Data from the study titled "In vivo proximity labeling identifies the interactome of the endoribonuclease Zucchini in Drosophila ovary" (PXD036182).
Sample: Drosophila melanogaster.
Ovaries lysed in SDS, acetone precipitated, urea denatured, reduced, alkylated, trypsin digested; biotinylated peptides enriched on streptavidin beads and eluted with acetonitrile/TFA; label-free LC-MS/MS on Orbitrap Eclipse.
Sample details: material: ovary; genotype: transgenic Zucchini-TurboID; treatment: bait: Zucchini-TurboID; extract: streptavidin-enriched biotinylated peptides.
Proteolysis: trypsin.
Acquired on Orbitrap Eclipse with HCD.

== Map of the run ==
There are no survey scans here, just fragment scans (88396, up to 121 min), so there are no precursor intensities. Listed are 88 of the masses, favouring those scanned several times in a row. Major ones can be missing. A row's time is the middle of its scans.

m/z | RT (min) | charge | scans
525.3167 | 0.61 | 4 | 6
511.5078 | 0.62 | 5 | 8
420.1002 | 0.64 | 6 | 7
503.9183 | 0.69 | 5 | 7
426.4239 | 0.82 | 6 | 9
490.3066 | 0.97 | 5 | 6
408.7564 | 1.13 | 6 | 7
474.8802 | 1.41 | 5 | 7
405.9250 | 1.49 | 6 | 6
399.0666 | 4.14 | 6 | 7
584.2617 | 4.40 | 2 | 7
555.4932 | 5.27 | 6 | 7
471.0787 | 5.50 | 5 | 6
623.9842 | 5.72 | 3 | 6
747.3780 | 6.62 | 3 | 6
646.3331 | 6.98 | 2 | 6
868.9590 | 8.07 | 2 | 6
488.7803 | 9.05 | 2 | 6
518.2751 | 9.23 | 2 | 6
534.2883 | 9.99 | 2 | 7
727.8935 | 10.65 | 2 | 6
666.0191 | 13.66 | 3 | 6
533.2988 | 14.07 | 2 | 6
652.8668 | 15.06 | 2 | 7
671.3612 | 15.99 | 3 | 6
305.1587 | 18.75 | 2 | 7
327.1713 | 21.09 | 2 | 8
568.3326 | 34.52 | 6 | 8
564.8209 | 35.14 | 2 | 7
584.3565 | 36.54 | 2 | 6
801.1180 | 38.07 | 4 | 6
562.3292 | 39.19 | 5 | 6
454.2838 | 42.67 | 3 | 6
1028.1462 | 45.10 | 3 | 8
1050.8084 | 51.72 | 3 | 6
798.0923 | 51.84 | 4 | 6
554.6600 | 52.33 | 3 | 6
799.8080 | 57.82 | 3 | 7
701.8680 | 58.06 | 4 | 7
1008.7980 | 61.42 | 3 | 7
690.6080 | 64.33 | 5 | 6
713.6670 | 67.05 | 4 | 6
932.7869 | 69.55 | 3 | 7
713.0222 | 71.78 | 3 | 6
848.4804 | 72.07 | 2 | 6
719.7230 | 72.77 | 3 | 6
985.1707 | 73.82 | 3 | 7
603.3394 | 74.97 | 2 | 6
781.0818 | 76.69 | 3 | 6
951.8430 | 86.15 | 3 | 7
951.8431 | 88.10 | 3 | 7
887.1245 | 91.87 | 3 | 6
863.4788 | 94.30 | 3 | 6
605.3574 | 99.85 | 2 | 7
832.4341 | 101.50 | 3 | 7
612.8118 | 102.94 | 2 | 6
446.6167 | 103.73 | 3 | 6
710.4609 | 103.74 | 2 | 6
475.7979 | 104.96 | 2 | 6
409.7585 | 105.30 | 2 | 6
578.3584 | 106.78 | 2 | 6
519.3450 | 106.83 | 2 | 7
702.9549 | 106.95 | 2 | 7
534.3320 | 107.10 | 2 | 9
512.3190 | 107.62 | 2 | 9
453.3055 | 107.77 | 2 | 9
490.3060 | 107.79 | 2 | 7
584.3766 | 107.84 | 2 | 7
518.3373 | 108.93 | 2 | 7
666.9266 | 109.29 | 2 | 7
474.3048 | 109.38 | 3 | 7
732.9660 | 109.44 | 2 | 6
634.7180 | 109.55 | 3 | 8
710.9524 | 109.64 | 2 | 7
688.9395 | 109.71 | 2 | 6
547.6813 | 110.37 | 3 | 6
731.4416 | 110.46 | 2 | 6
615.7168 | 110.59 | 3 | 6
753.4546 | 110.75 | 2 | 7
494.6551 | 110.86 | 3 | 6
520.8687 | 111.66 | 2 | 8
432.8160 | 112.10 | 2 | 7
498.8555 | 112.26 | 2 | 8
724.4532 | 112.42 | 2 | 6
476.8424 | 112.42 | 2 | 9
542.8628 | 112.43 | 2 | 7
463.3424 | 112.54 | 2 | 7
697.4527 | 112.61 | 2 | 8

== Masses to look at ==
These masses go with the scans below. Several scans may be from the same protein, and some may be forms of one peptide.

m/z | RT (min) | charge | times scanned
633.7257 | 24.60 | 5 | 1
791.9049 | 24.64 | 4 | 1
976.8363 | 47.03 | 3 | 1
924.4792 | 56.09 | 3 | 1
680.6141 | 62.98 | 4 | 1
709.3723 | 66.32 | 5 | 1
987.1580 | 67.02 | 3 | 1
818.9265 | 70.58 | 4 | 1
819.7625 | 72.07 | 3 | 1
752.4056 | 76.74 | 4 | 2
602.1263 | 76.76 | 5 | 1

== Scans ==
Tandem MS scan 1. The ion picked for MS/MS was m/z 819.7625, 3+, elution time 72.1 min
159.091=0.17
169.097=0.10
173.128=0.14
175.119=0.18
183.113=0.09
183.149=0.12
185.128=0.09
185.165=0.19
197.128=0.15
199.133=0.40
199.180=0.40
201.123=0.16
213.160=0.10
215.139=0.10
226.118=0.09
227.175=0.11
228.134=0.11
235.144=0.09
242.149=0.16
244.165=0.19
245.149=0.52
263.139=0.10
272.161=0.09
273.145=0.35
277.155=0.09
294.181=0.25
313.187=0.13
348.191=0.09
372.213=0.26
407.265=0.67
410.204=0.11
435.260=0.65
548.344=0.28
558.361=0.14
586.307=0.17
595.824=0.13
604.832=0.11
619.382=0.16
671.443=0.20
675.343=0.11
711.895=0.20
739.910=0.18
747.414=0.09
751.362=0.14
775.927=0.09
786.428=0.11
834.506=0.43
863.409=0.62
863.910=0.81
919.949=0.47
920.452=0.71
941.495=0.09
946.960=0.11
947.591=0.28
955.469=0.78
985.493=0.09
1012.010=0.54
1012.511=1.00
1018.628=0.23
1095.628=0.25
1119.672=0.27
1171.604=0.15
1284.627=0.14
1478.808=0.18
Labelled peaks: {"y1 +R": 175.119, "y9": 1171.604, "y9^2": 586.307, "y12^2 +TND": 751.362, "y14^2 +SH": 863.409, "y15^2 +L": 919.949, "y16^2 +A": 955.469, "y17^2 +L": 1012.010, "b4": 435.260, "b5 +L": 548.344, "b6 +A": 619.382, "y16-17^2": 946.960, "a3": 294.181, "a4": 407.265, "int ALS": 272.161, "int SFI": 348.191, "y14^2 isotope": 863.910, "y15^2 isotope": 920.452, "y17^2 isotope": 1012.511}
Peptide matches: {"(pyro)-QPLILALSHTNDYASFIRC(cam)VR": 0.90}

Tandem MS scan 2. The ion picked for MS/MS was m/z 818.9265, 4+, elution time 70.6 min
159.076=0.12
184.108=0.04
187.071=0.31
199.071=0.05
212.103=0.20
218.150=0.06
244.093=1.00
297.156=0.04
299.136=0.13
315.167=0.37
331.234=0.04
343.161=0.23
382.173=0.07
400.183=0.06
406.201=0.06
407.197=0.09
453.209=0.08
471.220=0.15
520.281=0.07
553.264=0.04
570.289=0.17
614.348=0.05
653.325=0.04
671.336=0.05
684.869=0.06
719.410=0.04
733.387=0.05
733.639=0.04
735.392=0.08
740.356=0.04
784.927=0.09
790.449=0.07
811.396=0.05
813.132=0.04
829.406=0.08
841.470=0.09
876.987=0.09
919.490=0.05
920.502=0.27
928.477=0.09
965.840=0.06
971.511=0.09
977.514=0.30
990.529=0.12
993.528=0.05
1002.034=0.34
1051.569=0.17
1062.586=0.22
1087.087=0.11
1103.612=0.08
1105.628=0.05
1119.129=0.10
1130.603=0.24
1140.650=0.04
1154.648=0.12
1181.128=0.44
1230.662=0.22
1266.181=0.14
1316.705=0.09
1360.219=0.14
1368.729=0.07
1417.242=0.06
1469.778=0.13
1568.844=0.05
Labelled peaks: {"y3 +MEK": 407.197, "y4 +I": 520.281, "y6 +AK": 719.410, "y7 +A": 790.449, "y8 +E": 919.490, "y9 +A": 990.529, "y10 +I": 1103.612, "y12 +HQ": 1368.729, "y12^2": 684.869, "y13 +T": 1469.778, "y13^2": 735.392, "y14 +V": 1568.844, "y14^2": 784.927, "y15^2 +L": 841.470, "y16^2 +A": 876.987, "y17^2 +S": 920.502, "y18^2 +Y": 1002.034, "y19^2 +V": 1051.569, "y20^2 +A": 1087.087, "y21^2 +S": 1130.603, "y22^2 +T": 1181.128, "y23^2 +V": 1230.662, "y24^2 +A": 1266.181, "y25^2 +T": 1316.705, "y26^2 +S": 1360.219, "y27^2 +N": 1417.242, "y28^3 +P": 977.514, "b2 +DA": 187.071, "b3 +G": 244.093, "b4 +V": 343.161, "y18-17^2": 993.528, "a2": 159.076, "a4": 315.167, "int PN-28": 184.108, "int PN": 212.103, "int PNS": 299.136, "int PNST": 400.183, "int PNSTA": 471.220, "int PNSTAV": 570.289}
Peptide matches: {"DAGVPNSTAVTSAVYSALVTHQIAEAAKIMEK": 0.99}

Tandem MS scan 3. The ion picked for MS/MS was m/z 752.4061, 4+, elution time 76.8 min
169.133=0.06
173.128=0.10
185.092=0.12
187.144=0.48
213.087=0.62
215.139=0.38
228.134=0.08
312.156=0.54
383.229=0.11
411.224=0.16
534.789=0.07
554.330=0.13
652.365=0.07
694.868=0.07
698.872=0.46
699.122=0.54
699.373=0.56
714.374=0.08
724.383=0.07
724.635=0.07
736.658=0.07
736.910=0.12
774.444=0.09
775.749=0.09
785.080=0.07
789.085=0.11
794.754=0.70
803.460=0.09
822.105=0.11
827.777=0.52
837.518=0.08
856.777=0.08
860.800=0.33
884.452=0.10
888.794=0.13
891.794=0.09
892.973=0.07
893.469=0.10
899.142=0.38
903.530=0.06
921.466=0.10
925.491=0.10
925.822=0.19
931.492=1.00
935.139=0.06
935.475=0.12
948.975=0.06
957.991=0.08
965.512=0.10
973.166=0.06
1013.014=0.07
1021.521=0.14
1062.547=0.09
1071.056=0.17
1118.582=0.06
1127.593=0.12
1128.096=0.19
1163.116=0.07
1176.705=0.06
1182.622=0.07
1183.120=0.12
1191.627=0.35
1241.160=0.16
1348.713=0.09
Labelled peaks: {"y7": 774.444, "y15^2": 892.973, "y17^2 +QE": 1021.521, "y18^2 +V": 1071.056, "y18^3": 714.374, "y19^2 +I": 1127.593, "y20^2 +A": 1163.116, "y20^3": 775.749, "y21^2 +G": 1191.627, "y21^3": 794.754, "y22^2 +V": 1241.160, "y22^3": 827.777, "y23^3 +V": 860.800, "y24^3 +D": 899.142, "y25^3 +P": 931.492, "y25^4": 698.872, "b2 +IT": 215.139, "y15-17^2": 884.452, "y16-17^2": 948.975, "y17-17^2": 1013.014, "y18-17^2": 1062.547, "y21-18^2": 1182.622, "y21-17^2": 1183.120, "a2": 187.144, "int PD-28": 185.092, "int PD": 213.087, "int VQ": 228.134, "int PDV": 312.156, "int PDVV": 411.224, "y25^4 isotope": 699.122, "y25^4 2nd isotope": 699.373, "y15^2 isotope": 893.469, "y19^2 isotope": 1128.096}
Peptide matches: {"ITPDVVGAIVQEATTYFRRDRGATLEK": 0.90}

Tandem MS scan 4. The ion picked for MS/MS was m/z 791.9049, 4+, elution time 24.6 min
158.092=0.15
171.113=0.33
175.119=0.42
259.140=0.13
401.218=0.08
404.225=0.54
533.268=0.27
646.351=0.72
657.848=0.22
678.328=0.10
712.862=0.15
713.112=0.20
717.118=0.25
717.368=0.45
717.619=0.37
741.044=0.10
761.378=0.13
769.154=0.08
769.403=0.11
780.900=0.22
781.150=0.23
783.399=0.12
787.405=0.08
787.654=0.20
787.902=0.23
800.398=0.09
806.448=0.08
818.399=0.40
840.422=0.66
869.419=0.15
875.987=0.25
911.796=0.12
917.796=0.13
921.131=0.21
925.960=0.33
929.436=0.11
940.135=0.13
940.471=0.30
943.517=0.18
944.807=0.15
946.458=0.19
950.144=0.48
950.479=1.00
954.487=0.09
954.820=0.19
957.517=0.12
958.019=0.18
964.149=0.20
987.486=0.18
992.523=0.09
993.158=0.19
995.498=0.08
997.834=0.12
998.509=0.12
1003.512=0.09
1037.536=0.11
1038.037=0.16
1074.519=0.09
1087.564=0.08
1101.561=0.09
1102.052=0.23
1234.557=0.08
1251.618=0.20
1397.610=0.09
Labelled peaks: {"y1 +R": 175.119, "y4 +GAT": 404.225, "y5 +E": 533.268, "y6 +I": 646.351, "y7 +D": 761.378, "y8 +G": 818.399, "y9 +Q": 946.458, "y10 +Q": 1074.519, "y11 +C(cam)": 1234.557, "y12 +Y": 1397.610, "y15^2 +IAR": 869.419, "y16^2 +L": 925.960, "y20^3": 800.398, "y24^4": 717.118, "b2 +GI": 171.113, "b11^2": 657.848, "b14^2 +LIA": 806.448, "b21^3": 840.422, "b23^3 +IE": 921.131, "b24^3 +G": 940.135, "y1-17": 158.092, "y2-17": 259.140, "y9-17": 929.436, "y17-17^2": 995.498, "b15-17^2": 875.987, "b16-17^2": 957.517, "b17-17^2": 1037.536, "b18-17^2": 1101.561, "b21-17^2": 1251.618, "parent-18^4": 787.405, "parent-17^4": 787.654, "y24^4 isotope": 717.368, "y24^4 2nd isotope": 717.619, "parent-17^4 isotope": 787.902, "b24^3 isotope": 940.471, "b16-17^2 isotope": 958.019, "b17-17^2 isotope": 1038.037}
Peptide matches: {"GIEPNRVTYQRLIARYC(cam)QQGDIEGATR": 0.99}

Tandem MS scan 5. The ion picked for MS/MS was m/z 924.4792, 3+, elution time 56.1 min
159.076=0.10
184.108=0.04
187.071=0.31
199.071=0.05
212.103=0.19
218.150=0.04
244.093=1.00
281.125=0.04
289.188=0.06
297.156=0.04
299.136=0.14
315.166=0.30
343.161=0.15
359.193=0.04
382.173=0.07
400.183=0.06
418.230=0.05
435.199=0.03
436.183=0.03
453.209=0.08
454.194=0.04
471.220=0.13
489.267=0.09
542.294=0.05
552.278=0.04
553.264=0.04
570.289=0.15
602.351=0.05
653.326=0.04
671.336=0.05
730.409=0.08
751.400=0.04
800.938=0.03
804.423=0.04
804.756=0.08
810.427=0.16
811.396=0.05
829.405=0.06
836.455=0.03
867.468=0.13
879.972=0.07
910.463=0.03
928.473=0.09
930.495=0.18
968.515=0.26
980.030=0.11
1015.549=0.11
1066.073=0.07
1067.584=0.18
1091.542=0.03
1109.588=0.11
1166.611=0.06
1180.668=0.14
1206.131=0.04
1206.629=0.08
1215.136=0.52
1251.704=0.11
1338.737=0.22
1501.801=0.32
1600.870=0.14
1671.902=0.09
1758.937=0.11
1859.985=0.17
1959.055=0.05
Relative to scan 2, this peptide measures about 501.26 Da lighter. Recurring here: scan 2's b2, b3 and b4. Moved by the same mass: scan 2's y6 to 218.150 (y2 here), y7 to 289.188 (y3 here), y8 to 418.230 (y4 here), y9 to 489.267 (y5 here), y10 to 602.351 (y6 here).
Labelled peaks: {"y2 +AK": 218.150, "y3 +A": 289.188, "y4 +E": 418.230, "y5 +A": 489.267, "y6 +I": 602.351, "y7 +Q": 730.409, "y8 +H": 867.468, "y9 +T": 968.515, "y10 +V": 1067.584, "y11 +L": 1180.668, "y12 +A": 1251.704, "y13 +S": 1338.737, "y14 +Y": 1501.801, "y14^2": 751.400, "y15 +V": 1600.870, "y15^2": 800.938, "y16 +A": 1671.902, "y16^2": 836.455, "y17 +S": 1758.937, "y17^2": 879.972, "y18 +T": 1859.985, "y18^2": 930.495, "y19 +V": 1959.055, "y19^2": 980.030, "y20^2 +A": 1015.549, "y21^2 +T": 1066.073, "y22^2 +S": 1109.588, "y23^2 +N": 1166.611, "y24^2 +P": 1215.136, "b2 +DA": 187.071, "b3 +G": 244.093, "b4 +V": 343.161, "y24-18^2": 1206.131, "y24-17^2": 1206.629, "a2": 159.076, "a4": 315.166, "int PN-28": 184.108, "int PN": 212.103, "int PNS-18": 281.125, "int PNS": 299.136, "int STAV": 359.193, "int PNST": 400.183, "int PNSTA": 471.220, "int PNSTAV": 570.289}
Peptide matches: {"DAGVPNSTAVTSAVYSALVTHQIAEAAK": 0.99}

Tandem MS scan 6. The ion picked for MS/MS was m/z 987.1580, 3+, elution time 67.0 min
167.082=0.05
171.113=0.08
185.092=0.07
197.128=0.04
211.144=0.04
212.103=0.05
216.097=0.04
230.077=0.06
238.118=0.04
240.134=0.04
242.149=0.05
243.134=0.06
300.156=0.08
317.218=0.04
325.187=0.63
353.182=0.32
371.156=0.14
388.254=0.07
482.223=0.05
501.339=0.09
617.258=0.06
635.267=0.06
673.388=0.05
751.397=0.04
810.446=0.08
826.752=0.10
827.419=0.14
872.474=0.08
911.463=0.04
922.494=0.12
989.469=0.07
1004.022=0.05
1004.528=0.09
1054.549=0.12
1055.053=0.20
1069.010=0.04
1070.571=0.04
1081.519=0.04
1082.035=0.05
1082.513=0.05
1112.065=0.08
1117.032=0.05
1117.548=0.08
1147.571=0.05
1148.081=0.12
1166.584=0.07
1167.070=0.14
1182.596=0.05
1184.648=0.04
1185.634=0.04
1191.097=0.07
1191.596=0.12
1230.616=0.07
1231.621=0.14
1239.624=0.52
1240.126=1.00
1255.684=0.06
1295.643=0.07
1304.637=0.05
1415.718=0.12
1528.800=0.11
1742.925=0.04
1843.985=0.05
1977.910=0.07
Labelled peaks: {"y3 +AVK": 317.218, "y4 +A": 388.254, "y5 +L": 501.339, "y7 +GD": 673.388, "y8 +H": 810.446, "y11 +FAR": 1184.648, "y12 +A": 1255.684, "y13 +C(cam)": 1415.718, "y14 +L": 1528.800, "y16 +TL": 1742.925, "y17 +T": 1843.985, "y17^2": 922.494, "y18^2 +Y": 1004.022, "y19^2 +T": 1054.549, "y20^2 +D": 1112.065, "y21^2 +A": 1147.571, "y22^2 +S": 1191.097, "y23^2 +P": 1239.624, "b4": 353.182, "b5 +E": 482.223, "y22-17^2": 1182.596, "y23-18^2": 1230.616, "y24-17^2": 1295.643, "a3": 212.103, "a4": 325.187, "int AGL": 242.149, "int GLE": 300.156, "int PSAD": 371.156, "int PSADTY": 635.267, "y18^2 isotope": 1004.528, "y19^2 isotope": 1055.053, "y21^2 isotope": 1148.081, "y22^2 isotope": 1191.596, "y23^2 isotope": 1240.126}
Peptide matches: {"(pyro)-QAGLEPSADTYTTLLC(cam)AFARHGDLAAVK": 0.99}

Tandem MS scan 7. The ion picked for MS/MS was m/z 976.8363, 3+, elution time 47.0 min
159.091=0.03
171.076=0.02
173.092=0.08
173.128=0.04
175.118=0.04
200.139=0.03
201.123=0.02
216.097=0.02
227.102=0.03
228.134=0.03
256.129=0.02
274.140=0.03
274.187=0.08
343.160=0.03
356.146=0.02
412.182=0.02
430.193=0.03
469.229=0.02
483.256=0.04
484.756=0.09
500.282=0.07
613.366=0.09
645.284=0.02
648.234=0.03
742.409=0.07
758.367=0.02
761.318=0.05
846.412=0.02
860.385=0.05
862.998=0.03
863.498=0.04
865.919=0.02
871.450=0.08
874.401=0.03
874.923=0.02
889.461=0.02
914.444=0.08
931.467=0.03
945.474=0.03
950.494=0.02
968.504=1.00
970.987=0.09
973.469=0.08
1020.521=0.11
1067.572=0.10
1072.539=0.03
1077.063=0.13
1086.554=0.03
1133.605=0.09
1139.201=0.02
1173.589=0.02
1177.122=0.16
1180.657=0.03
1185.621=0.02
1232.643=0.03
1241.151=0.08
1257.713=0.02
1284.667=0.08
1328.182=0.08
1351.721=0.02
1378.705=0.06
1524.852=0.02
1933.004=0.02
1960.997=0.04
Labelled peaks: {"y1 +R": 175.118, "y2 +V": 274.187, "y4 +PE": 500.282, "y5 +L": 613.366, "y6 +E": 742.409, "y7 +E": 871.450, "y8 +P": 968.504, "y8^2": 484.756, "y9 +V": 1067.572, "y10 +L": 1180.657, "y12 +GN": 1351.721, "y15^2 +RC(cam)C(cam)": 914.444, "y16^2 +I": 970.987, "y17^2 +V": 1020.521, "y18^2 +L": 1077.063, "y19^2 +L": 1133.605, "y20^2 +S": 1177.122, "y21^2 +Q": 1241.151, "y22^2 +S": 1284.667, "y24^2 +TS": 1378.705, "b2 +TA": 173.092, "b3 +T": 274.140, "b9": 889.461, "b12 +VIR": 1257.713, "b16^2": 874.923, "b17^2 +L": 931.467, "b18 +V": 1960.997, "y4-17": 483.256, "y8-18": 950.494, "y21-17^2": 1232.643, "b3-18": 256.129, "b4-18": 343.160, "b5-18": 430.193, "b7-18": 645.284, "b8-18": 758.367, "b16-18^2": 865.919, "a18": 1933.004, "int SL-28": 173.128, "int NL-28": 200.139, "int SL": 201.123, "int SQ": 216.097, "int PE": 227.102, "int NL": 228.134, "int PEE": 356.146, "int PEEL": 469.229}
Peptide matches: {"TATSSQSLLVIRC(cam)C(cam)GNLVPEELPEVR": 0.99}

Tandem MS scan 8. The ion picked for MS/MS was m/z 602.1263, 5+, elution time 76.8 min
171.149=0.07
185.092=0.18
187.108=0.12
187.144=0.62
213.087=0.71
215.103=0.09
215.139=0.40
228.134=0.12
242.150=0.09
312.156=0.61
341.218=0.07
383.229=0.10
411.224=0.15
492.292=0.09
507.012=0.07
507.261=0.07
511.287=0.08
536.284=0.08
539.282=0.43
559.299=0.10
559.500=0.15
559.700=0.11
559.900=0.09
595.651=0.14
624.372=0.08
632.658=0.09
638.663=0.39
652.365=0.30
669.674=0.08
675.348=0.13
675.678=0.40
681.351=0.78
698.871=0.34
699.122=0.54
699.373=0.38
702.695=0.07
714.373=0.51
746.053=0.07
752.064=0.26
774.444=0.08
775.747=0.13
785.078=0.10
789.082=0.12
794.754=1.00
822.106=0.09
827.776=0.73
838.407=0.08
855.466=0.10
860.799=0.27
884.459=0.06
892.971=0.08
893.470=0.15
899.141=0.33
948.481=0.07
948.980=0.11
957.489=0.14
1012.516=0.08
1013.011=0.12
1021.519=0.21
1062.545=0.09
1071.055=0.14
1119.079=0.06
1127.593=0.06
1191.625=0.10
Same neutral mass as scan 3, in a different charge state and at about the same time. Shared peaks include scan 3's y18^3, y19^2, y20^3, y21^2, y21^3, y22^3, y23^3 and y24^3.
Labelled peaks: {"y7": 774.444, "y15^2": 892.971, "y15^3": 595.651, "y16^2 +E": 957.489, "y16^3": 638.663, "y17^2 +Q": 1021.519, "y17^3": 681.351, "y18^2 +V": 1071.055, "y18^3": 714.373, "y19^2 +I": 1127.593, "y19^3": 752.064, "y20^3 +A": 775.747, "y21^2 +G": 1191.625, "y21^3": 794.754, "y22^3 +V": 827.776, "y23^3 +V": 860.799, "y24^3 +D": 899.141, "y25^5 +P": 559.299, "b2 +IT": 215.139, "y15-17^2": 884.459, "y16-18^2": 948.481, "y16-17^2": 948.980, "y17-18^2": 1012.516, "y17-17^2": 1013.011, "y18-17^2": 1062.545, "y19-17^2": 1119.079, "a2": 187.144, "int PD-28": 185.092, "int DV-28": 187.108, "int PD": 213.087, "int DV": 215.103, "int VQ": 228.134, "int GAI": 242.150, "int PDV": 312.156, "int IVQ": 341.218, "int PDVV": 411.224, "int PDVVGA": 539.282, "y25^5 isotope": 559.500, "y25^5 2nd isotope": 559.700, "y25^5 3rd isotope": 559.900, "y15^2 isotope": 893.470}
Peptide matches: {"ITPDVVGAIVQEATTYFRRDRGATLEK": 0.90}

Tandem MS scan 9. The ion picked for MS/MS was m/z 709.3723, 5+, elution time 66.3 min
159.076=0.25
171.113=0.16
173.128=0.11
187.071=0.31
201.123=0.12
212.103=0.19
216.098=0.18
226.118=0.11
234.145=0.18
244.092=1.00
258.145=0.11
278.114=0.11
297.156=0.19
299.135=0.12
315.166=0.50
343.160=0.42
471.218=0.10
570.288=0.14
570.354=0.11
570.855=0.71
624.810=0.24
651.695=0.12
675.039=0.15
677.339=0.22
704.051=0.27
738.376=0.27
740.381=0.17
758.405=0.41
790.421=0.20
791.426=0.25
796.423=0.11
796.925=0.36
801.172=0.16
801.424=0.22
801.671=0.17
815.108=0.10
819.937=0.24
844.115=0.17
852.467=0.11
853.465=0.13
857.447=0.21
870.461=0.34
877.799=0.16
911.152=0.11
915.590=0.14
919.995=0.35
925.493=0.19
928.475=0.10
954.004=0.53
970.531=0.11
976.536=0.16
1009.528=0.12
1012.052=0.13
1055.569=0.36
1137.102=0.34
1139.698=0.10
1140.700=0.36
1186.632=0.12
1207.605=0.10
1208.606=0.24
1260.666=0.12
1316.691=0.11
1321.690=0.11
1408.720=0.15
Relative to scan 2, the neutral mass is about 270.15 Da heavier. The peaks in common include scan 2's b2, b3 and b4. Moved by the same mass, divided by the ion's charge: scan 2's y3 to 677.339 (y5 here), y4 to 790.421 (y6 here), y9 to 1260.666 (y11 here), y12^2 to 819.937 (y14^2 here), y13^2 to 870.461 (y15^2 here).
Labelled peaks: {"y5": 677.339, "y6 +I": 790.421, "y11": 1260.666, "y14^2 +HQI": 819.937, "y15^2 +T": 870.461, "y16^2 +V": 919.995, "y17^2 +L": 976.536, "y18^2 +A": 1012.052, "y18^3": 675.039, "y19^2 +S": 1055.569, "y19^3": 704.051, "y20^2 +Y": 1137.102, "y20^3": 758.405, "y21^2 +V": 1186.632, "y21^3": 791.426, "y22^3 +A": 815.108, "y23^3 +S": 844.115, "y24^3 +T": 877.799, "b2 +DA": 187.071, "b3 +G": 244.092, "b4 +V": 343.160, "a2": 159.076, "a3": 216.098, "a4": 315.166, "int AV": 171.113, "int VT-28": 173.128, "int VT": 201.123, "int PN": 212.103, "int EK": 258.145, "int PNS": 299.135, "int PNSTA": 471.218, "int PNSTAV": 570.288}
Peptide matches: {"DAGVPNSTAVTSAVYSALVTHQIAEAAKIMEKNR": 0.99}

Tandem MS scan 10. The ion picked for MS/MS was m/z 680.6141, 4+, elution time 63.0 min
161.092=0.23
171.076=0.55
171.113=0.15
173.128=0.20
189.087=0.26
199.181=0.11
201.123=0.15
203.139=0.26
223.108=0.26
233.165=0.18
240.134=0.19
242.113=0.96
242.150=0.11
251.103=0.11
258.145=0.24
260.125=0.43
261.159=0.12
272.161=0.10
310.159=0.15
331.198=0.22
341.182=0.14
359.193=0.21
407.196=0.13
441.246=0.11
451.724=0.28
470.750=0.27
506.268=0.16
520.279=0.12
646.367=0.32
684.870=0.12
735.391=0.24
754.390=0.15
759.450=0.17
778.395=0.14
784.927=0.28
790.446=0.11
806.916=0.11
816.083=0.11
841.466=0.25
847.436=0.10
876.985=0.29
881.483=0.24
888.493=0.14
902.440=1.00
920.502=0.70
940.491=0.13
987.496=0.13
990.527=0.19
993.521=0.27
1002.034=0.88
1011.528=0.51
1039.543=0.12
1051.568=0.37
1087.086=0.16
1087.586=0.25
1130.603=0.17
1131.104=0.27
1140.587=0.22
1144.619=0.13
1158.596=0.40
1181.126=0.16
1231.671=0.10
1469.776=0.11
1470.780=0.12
Against scan 2, this peptide measures about 553.25 Da lighter. Recurring here: that scan's y15^2, y16^2, y17^2, y18^2, y19^2, y20^2, y21^2 and y22^2.
Labelled peaks: {"y3 +MEK": 407.196, "y4 +I": 520.279, "y7 +AAK": 790.446, "y9 +AE": 990.527, "y11 +QI": 1231.671, "y12^2 +H": 684.870, "y13 +T": 1469.776, "y13^2": 735.391, "y14^2 +V": 784.927, "y15^2 +L": 841.466, "y16^2 +A": 876.985, "y17^2 +S": 920.502, "y18^2 +Y": 1002.034, "y19^2 +V": 1051.568, "y20^2 +A": 1087.086, "y21^2 +S": 1130.603, "y22^2 +T": 1181.126, "b2 +ST": 189.087, "b3 +A": 260.125, "b4 +V": 359.193, "y2-18": 258.145, "y18-17^2": 993.521, "b2-18": 171.076, "b3-18": 242.113, "b4-18": 341.182, "a2": 161.092, "a4": 331.198, "int AV": 171.113, "int VT-28": 173.128, "int VT": 201.123, "int YS-28": 223.108, "int QI": 242.150, "int YS": 251.103, "int TAV": 272.161, "y20^2 isotope": 1087.586, "y21^2 isotope": 1131.104, "y13 isotope": 1470.780}
Peptide matches: {"STAVTSAVYSALVTHQIAEAAKIMEK": 0.99}

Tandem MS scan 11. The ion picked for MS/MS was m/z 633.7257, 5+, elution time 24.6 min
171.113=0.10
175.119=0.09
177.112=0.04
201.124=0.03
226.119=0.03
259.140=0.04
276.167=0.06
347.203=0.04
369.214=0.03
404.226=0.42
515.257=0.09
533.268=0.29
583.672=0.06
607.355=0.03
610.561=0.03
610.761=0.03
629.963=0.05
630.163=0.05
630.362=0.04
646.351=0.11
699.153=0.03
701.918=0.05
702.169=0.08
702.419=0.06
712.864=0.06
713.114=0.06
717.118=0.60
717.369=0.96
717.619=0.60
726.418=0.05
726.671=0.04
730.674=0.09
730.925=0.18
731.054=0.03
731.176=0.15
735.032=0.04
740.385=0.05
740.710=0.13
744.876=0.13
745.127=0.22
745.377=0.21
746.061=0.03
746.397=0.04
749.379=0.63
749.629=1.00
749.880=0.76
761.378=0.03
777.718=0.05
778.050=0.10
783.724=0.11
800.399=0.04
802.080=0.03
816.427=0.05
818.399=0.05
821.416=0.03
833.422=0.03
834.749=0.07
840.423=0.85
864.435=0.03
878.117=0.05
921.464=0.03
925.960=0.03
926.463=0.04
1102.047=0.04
The same neutral mass as scan 4, in a different charge state and at about the same time. Shared peaks include that scan's y1, y4, y5, y6, y7, y8, y16^2 and y20^3.
Labelled peaks: {"y1 +R": 175.119, "y2 +T": 276.167, "y3 +A": 347.203, "y4 +G": 404.226, "y5 +E": 533.268, "y6 +I": 646.351, "y7 +D": 761.378, "y8 +G": 818.399, "y16^2": 925.960, "y20^3": 800.399, "y21^3 +V": 833.422, "b2 +GI": 171.113, "b18^3": 740.385, "b20^3 +QG": 802.080, "b21^3 +D": 840.423, "b22^3 +I": 878.117, "y2-17": 259.140, "y5-18": 515.257, "y16^2 isotope": 926.463}
Peptide matches: {"GIEPNRVTYQRLIARYC(cam)QQGDIEGATR": 0.99}

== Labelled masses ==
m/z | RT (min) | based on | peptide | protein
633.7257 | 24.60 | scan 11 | GIEPNRVTYQRLIARYC(cam)QQGDIEGATR | bsf
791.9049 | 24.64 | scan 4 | GIEPNRVTYQRLIARYC(cam)QQGDIEGATR | bsf
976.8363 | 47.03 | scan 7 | TATSSQSLLVIRC(cam)C(cam)GNLVPEELPEVR | bsf
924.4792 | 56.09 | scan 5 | DAGVPNSTAVTSAVYSALVTHQIAEAAK | bsf
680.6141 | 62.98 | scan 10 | STAVTSAVYSALVTHQIAEAAKIMEK | bsf
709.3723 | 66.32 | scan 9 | DAGVPNSTAVTSAVYSALVTHQIAEAAKIMEKNR | bsf
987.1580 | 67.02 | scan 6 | (pyro)-QAGLEPSADTYTTLLC(cam)AFARHGDLAAVK | bsf
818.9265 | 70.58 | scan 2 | DAGVPNSTAVTSAVYSALVTHQIAEAAKIMEK | bsf
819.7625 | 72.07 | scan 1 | (pyro)-QPLILALSHTNDYASFIRC(cam)VR | bsf
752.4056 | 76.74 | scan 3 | ITPDVVGAIVQEATTYFRRDRGATLEK | bsf
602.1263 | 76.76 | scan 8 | ITPDVVGAIVQEATTYFRRDRGATLEK | bsf

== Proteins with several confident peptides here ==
- Scans 1, 2, 3, 4, 5, 6, 7, 8, 9, 10 and 11: 9 peptides of Leucine-rich PPR motif-containing protein, mitochondrial (bsf, Q9VJ86). These scans cover residues 95-120, 170-196, 238-265, 476-509, 519-539 and 569-595 of its 1412 residues.